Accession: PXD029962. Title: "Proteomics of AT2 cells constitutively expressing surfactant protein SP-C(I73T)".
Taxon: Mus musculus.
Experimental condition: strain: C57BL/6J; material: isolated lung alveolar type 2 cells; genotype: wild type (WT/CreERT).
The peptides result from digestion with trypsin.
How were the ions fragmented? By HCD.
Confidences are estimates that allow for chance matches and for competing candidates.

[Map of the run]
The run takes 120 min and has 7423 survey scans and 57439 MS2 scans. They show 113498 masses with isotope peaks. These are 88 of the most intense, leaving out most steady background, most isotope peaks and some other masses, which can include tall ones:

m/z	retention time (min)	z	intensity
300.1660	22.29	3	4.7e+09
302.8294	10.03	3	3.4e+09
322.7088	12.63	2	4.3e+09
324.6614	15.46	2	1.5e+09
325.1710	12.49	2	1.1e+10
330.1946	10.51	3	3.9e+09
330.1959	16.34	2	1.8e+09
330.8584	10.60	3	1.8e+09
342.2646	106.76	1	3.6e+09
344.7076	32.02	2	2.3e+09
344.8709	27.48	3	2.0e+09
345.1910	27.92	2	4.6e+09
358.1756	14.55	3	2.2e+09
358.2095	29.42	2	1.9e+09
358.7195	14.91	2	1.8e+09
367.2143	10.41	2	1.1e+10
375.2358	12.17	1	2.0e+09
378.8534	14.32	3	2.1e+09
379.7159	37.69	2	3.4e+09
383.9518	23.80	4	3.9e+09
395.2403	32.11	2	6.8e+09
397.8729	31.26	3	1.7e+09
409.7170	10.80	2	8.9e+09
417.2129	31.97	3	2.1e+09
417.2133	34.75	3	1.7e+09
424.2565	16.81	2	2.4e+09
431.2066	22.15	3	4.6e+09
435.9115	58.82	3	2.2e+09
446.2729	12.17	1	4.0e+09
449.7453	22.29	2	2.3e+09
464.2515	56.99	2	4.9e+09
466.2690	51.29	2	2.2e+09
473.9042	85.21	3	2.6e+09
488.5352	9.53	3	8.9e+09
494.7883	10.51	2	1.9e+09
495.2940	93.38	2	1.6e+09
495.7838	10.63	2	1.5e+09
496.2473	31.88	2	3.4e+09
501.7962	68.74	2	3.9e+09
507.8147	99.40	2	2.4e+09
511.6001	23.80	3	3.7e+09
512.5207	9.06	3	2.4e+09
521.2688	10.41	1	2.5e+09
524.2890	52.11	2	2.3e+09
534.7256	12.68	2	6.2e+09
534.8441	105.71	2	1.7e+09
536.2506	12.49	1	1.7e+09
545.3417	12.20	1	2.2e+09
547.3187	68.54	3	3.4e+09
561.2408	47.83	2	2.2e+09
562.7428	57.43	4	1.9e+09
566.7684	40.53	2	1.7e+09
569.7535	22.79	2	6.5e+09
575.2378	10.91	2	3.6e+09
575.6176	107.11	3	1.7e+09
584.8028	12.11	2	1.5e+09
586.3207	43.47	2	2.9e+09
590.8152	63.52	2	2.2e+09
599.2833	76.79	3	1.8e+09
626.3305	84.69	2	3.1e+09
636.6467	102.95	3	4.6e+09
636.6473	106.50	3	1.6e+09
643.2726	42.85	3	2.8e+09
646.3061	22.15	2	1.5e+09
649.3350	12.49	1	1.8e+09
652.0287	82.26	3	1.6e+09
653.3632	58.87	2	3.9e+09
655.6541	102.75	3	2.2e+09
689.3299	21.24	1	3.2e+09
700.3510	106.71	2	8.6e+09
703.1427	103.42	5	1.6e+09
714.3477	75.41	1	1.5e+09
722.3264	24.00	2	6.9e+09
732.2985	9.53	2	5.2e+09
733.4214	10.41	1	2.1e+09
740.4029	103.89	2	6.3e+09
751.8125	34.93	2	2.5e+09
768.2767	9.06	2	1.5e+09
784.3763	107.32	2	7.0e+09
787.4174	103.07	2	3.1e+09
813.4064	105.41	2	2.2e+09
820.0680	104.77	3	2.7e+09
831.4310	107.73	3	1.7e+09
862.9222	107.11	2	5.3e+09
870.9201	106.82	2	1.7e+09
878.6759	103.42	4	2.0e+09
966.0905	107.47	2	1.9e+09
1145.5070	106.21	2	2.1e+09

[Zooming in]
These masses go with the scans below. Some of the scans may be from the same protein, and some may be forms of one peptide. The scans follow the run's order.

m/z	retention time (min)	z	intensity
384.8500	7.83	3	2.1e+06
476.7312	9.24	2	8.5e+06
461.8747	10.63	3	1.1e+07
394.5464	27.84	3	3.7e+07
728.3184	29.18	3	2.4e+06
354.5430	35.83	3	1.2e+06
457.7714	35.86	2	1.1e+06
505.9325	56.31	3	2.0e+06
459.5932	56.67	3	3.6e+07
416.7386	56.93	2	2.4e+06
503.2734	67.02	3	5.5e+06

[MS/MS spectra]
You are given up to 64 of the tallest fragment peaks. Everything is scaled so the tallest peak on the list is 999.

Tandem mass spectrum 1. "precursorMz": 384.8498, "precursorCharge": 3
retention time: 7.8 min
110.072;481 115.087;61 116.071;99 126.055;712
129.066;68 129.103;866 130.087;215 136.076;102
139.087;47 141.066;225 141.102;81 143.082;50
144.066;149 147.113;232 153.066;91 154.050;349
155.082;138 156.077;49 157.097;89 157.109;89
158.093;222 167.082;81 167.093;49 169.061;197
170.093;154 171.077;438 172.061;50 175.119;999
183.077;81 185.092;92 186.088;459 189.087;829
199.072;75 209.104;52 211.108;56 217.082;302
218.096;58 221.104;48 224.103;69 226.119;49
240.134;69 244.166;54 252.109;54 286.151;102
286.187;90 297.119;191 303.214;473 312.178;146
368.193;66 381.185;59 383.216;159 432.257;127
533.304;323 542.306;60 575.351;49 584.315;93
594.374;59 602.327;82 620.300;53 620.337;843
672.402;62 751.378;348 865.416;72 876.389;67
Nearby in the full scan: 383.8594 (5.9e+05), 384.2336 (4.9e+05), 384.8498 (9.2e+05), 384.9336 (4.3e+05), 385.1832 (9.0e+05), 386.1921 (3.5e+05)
Fragment ions:
157.109,y1-H2O
158.093,y1-NH3
175.119,y1
189.087,a2
199.072,b2-H2O
217.082,b2
286.187,y2-NH3
303.214,y2
432.257,y3
533.304,y4
602.327,y5-H2O
620.337,y5
751.378,y6
865.416,y7
Peptide candidates:
* SEANMSTEKR (99%)
From: SAFB-like transcription modulator (Sltm, Q8CH25)

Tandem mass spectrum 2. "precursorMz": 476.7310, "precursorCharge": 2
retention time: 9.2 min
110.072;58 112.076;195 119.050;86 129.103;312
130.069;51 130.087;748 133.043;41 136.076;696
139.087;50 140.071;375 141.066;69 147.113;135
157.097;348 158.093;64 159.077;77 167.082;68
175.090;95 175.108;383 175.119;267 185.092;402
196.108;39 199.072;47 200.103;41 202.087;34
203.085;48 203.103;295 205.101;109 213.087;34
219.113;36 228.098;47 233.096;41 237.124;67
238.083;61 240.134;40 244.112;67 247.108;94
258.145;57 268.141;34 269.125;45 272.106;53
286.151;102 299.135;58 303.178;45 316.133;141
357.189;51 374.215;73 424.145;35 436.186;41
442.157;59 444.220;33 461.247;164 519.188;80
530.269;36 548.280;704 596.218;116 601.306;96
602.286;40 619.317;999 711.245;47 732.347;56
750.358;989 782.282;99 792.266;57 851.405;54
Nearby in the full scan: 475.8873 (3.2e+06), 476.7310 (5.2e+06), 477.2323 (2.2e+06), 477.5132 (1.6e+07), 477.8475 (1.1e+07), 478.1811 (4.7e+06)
Fragment ions:
141.066,AS-H2O internal
158.093,y1-NH3
159.077,AS internal
175.090,MA-CO internal
175.108,a2
175.119,y1
185.092,b2-H2O
200.103,AQ internal
203.085,MA internal
203.103,b2
205.101,TM-CO internal
233.096,TM internal
286.151,y2-NH3
303.178,y2
316.133,b3-H2O
357.189,y3-NH3
374.215,y3
444.220,y4-NH3
461.247,y4
530.269,y5-H2O
548.280,y5
601.306,y6-H2O
602.286,y6-NH3
619.317,y6
732.347,y7-H2O
750.358,y7
851.405,y8
Peptide candidates:
* TTMASSAQR (99%)
From: Centrin-2 (Cetn2, Q9R1K9)

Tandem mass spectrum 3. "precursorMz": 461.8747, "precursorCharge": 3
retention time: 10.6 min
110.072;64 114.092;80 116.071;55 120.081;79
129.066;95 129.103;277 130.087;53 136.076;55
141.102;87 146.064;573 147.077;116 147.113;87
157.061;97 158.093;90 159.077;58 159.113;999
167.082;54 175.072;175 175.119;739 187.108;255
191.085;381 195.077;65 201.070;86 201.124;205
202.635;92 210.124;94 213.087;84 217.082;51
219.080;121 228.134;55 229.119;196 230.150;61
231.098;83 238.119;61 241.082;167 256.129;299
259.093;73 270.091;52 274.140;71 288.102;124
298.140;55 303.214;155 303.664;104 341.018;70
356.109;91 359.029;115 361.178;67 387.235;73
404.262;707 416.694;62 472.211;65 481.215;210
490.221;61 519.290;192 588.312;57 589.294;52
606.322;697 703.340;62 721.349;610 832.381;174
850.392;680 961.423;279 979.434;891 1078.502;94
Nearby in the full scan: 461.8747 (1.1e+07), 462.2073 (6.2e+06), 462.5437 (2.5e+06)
Fragment ions:
147.077,SS-CO internal
157.061,SS-H2O internal
158.093,y1-NH3
159.113,SV-CO internal
175.072,SS internal
175.119,y1
187.108,SV internal
191.085,a2
201.070,b2-H2O
201.124,VE-CO internal
202.635,y3²⁺
217.082,DT internal
219.080,b2
229.119,VE internal
230.150,TK internal
231.098,EE-CO internal
241.082,EE-H2O internal
256.129,SSV-H2O internal
259.093,EE internal
274.140,SSV internal
288.102,b3-H2O
303.214,y2
303.664,y5²⁺
361.178,y6²⁺
387.235,y3-NH3
404.262,y3
416.694,y7-H2O²⁺
481.215,y8-H2O²⁺
490.221,y8²⁺
519.290,y4
588.312,y5-H2O
589.294,y5-NH3
606.322,y5
703.340,y6-H2O
721.349,y6
832.381,y7-H2O
850.392,y7
961.423,y8-H2O
979.434,y8
1078.502,y9
Peptide candidates:
* MSSVEEDSDTKR (99%)
From: Scaffold attachment factor B1 (Safb, D3YXK2)

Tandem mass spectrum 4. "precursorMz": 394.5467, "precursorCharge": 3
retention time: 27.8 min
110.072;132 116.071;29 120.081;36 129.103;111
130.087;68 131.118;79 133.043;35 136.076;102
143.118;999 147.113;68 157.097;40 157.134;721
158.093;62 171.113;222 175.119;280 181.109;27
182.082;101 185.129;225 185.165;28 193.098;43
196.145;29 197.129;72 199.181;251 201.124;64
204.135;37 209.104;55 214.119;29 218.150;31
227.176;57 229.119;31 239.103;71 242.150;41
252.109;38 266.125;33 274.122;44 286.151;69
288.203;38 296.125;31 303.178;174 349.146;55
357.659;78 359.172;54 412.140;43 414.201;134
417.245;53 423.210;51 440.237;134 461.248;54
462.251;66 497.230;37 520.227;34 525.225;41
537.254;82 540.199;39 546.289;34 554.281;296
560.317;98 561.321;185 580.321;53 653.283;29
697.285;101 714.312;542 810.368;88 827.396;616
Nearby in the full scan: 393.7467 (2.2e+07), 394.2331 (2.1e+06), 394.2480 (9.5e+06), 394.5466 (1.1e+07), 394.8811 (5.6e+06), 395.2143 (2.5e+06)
Fragment ions:
110.072,immonium H
133.043,immonium C(cam)
143.118,a2
157.134,AI-CO internal
158.093,y1-NH3
171.113,b2
175.119,y1
185.129,AI internal
199.181,IL-CO internal
227.176,IL internal
242.150,b3
252.109,NH internal
266.125,HQ internal
274.122,LC(+57.02) internal
286.151,y2-NH3
303.178,y2
349.146,y5-NH3²⁺
357.659,y5²⁺
412.140,C(+57.02)NH internal
414.201,y6²⁺
423.210,y3-NH3
440.237,y3
525.225,LC(+57.02)NH internal
537.254,y4-NH3
540.199,C(+57.02)NHQ internal
554.281,y4
697.285,y5-NH3
714.312,y5
810.368,y6-NH3
827.396,y6
Peptide candidates:
* AVAILC(+57.02)NHQR (99%)
From: DNA topoisomerase 1 (Top1, Q04750)

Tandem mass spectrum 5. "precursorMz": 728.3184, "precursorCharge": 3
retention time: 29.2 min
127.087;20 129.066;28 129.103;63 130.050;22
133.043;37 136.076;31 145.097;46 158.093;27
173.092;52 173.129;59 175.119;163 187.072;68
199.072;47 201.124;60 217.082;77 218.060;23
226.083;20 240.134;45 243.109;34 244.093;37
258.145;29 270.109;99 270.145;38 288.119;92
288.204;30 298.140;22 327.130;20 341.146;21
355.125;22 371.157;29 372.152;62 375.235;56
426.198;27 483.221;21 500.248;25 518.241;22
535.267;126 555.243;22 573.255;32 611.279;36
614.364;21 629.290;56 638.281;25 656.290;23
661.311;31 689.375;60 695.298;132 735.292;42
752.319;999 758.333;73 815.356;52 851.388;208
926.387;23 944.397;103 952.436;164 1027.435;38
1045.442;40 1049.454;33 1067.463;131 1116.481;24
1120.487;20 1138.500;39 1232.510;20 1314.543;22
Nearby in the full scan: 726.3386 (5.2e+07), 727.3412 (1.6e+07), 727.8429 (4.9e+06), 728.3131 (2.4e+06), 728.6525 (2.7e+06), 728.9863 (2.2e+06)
Fragment ions:
129.066,b2
133.043,immonium C(cam)
145.097,TA-CO internal
158.093,y1-NH3
173.092,TA internal
173.129,TV-CO internal
175.119,y1
187.072,EG internal
199.072,DT-H2O internal
201.124,TV internal
217.082,DT internal
218.060,GC(+57.02) internal
226.083,b3-NH3
240.134,EK-H2O internal
243.109,b3
244.093,NE internal
258.145,EK internal
270.109,GET-H2O internal
288.119,GET internal
288.204,y2
355.125,b4-NH3
371.157,b7-NH3²⁺
372.152,b4
375.235,y3
426.198,y7²⁺
483.221,b5-NH3
500.248,b5
518.241,y4-NH3
535.267,y4
611.279,b6-H2O
629.290,b6
695.298,y5
735.292,y6-NH3
752.319,y6
758.333,b7
815.356,b8
851.388,y7
926.387,b9-H2O
944.397,b9
952.436,y8
1027.435,b10-H2O
1045.442,b10
1049.454,y9-H2O
1067.463,y9
1116.481,b11
1120.487,y10-H2O
1138.500,y10
1314.543,b13-H2O
Peptide candidates:
* AGNEKEEGETADTVGC(+57.02)C(+57.02)SLR (99%)
From: DNA topoisomerase 1 (Top1, Q04750)

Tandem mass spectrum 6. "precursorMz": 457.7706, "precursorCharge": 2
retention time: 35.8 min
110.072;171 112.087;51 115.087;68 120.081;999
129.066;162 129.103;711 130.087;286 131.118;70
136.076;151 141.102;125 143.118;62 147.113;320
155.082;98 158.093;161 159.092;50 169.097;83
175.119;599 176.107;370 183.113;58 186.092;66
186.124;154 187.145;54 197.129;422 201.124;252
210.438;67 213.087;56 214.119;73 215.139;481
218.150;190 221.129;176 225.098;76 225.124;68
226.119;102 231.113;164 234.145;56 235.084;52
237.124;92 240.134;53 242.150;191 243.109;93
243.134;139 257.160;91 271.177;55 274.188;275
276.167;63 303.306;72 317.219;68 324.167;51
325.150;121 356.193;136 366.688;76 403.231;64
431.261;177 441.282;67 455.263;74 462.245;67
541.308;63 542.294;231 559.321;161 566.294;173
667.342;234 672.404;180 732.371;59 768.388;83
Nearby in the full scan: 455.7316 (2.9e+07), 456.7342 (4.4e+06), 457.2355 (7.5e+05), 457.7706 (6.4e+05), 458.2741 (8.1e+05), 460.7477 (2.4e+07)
Fragment ions:
129.103,y1-H2O
130.087,y1-NH3
147.113,y1
201.124,y2-NH3
215.139,a2
218.150,y2
225.124,b2-H2O
243.134,b2
317.219,y3
356.193,LQN internal
431.261,y4
455.263,LQNV internal
542.294,y5-NH3
559.321,y5
672.404,y6
Peptide candidates:
* EILQNVAK (99%)
From: Rapamycin-insensitive companion of mTOR (Rictor, Q6QI06)

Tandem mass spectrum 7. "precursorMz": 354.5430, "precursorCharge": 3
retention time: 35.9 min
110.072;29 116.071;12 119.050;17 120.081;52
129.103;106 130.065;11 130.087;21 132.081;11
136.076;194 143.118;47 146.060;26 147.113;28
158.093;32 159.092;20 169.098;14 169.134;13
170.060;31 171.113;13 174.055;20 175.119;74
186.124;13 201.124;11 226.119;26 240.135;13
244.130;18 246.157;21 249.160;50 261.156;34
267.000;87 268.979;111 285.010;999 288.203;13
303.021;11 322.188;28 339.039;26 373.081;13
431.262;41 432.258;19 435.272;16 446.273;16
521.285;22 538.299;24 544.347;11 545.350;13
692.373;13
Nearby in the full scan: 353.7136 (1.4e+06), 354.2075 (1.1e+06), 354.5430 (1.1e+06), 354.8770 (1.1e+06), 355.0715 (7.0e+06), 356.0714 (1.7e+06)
Fragment ions:
120.081,immonium F
158.093,y1-NH3
175.119,y1
322.188,y2
435.272,y3
692.373,y5
Peptide candidates:
* LKQQELFR (90%)
From: Transcriptional coactivator YAP1 (Yap1, P46938)

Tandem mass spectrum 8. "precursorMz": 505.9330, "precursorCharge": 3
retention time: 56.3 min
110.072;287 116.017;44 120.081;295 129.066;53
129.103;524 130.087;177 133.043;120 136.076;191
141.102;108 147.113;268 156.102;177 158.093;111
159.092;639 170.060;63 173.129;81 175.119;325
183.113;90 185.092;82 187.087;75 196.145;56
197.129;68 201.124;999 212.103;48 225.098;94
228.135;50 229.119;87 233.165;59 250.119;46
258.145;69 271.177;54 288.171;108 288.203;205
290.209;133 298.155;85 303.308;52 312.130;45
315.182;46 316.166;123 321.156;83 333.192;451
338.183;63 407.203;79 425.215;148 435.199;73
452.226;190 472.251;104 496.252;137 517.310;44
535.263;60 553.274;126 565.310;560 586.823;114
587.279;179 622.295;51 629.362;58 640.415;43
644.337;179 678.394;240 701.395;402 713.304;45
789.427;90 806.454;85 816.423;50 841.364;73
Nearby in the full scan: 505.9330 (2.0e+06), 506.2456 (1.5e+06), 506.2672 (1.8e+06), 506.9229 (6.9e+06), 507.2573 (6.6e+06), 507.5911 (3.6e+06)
Fragment ions:
158.093,y1-NH3
175.119,y1
201.124,a2
229.119,b2
271.177,y2-NH3
288.203,y2
472.251,DSLR internal
517.310,y4
586.823,y10²⁺
644.337,y11²⁺
701.395,y6
816.423,y7
Peptide candidates:
* DIDSLRDPSTQLR (99%)
From: Cation-independent mannose-6-phosphate receptor (Igf2r, Q07113)
Likely interfering peptide: HSSLAGC(+57.02)QIINYR, 3+, precursor 506.92. Ions: b2 225.098, b3 312.130, y2 338.183, b4 425.215, y3 452.226, b5 496.252, b6 553.274, y4 565.310, y5 678.394, b7 713.304, y6 806.454, b8 841.364

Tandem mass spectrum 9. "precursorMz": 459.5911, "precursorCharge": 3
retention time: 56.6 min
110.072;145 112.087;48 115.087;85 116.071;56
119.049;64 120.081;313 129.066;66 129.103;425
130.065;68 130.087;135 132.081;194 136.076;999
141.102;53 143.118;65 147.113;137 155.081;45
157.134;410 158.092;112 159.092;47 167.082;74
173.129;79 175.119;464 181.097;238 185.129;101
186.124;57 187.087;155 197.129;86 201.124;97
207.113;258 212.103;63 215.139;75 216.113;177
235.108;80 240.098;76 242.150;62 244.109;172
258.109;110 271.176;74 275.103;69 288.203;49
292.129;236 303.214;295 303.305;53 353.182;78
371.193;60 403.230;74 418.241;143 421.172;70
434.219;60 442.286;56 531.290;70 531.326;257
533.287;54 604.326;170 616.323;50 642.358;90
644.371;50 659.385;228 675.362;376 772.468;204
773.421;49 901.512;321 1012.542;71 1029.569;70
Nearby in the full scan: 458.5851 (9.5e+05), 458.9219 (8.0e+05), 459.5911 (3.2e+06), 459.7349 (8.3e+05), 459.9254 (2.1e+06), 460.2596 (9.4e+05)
Fragment ions:
112.087,immonium R-NH3
129.103,y1-H2O
130.087,y1-NH3
136.076,immonium Y
147.113,y1
157.134,a2
185.129,b2
303.214,y2
353.182,QEL-H2O internal
371.193,QEL internal
418.241,y3
421.172,YQE internal
531.326,y4
642.358,y5-NH3
659.385,y5
772.468,y6
901.512,y7
1012.542,y8-NH3
1029.569,y8
Peptide candidates:
* LAYQELQIDRK (99%)
From: ADP-ribosylation factor GTPase-activating protein 2 (Arfgap2, Q99K28)

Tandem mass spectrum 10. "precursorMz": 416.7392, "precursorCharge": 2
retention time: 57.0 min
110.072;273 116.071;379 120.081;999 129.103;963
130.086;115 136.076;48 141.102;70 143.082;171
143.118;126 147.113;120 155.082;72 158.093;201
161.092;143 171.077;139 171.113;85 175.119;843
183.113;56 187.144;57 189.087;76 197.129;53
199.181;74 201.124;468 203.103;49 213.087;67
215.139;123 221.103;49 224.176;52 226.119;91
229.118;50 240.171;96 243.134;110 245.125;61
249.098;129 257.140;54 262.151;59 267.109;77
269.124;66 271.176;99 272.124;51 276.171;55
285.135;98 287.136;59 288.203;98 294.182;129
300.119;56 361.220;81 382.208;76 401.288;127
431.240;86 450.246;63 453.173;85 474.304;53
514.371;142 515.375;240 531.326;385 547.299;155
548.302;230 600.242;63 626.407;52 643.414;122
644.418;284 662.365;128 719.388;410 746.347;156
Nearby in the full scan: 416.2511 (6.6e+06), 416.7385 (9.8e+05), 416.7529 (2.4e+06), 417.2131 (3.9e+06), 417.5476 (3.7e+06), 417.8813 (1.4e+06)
Fragment ions:
143.118,a2
158.093,y1-NH3
171.113,b2
175.119,y1
245.125,y2-NH3
262.151,y2
361.220,y3
474.304,y4
531.326,y5
662.365,y6
719.388,y7
Peptide candidates:
* LGMGLVSR (99%)
From: ADP-ribosylation factor GTPase-activating protein 2 (Arfgap2, Q99K28)

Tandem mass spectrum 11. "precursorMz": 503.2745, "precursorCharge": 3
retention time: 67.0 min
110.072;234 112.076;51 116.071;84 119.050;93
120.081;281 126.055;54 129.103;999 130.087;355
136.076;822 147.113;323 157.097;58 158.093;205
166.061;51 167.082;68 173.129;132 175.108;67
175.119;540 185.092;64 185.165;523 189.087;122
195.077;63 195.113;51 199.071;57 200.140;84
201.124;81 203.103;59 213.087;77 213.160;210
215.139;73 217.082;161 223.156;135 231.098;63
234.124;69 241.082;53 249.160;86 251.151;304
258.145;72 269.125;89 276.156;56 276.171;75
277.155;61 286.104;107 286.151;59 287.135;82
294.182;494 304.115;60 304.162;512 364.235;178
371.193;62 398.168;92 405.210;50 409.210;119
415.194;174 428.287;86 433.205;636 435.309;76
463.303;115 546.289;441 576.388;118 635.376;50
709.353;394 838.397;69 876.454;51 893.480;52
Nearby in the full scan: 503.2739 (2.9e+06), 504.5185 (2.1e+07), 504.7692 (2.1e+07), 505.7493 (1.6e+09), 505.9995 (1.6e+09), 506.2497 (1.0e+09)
Fragment ions:
120.081,immonium F
129.103,y1-H2O
130.087,y1-NH3
147.113,y1
173.129,a2
201.124,b2
276.171,y2-H2O
277.155,y2-NH3
294.182,y2
409.210,y3
635.376,y5
Peptide candidates:
* ISESAKQELIDFK (90%)
From: Sorting nexin-6 (Snx6, Q6P8X1)

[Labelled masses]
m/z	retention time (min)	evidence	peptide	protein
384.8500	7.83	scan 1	SEANMSTEKR	Sltm
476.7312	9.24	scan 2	TTMASSAQR	Cetn2
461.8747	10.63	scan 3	MSSVEEDSDTKR	Safb
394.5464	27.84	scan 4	AVAILC(+57.02)NHQR	Top1
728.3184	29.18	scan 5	AGNEKEEGETADTVGC(+57.02)C(+57.02)SLR	Top1
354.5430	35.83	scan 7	LKQQELFR	Yap1
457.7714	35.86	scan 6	EILQNVAK	Rictor
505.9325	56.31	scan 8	DIDSLRDPSTQLR	Igf2r
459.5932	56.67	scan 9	LAYQELQIDRK	Arfgap2
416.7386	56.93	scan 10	LGMGLVSR	Arfgap2
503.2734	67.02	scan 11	ISESAKQELIDFK	Snx6

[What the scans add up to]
- Scans 4 and 5: 2 peptides of DNA topoisomerase 1 (Top1, Q04750). These scans cover residues 491-510 and 627-636 of its 767 residues.
- Scans 9 and 10: 2 peptides of ADP-ribosylation factor GTPase-activating protein 2 (Arfgap2, Q99K28). These scans cover residues 275-285 and 305-312 of its 520 residues.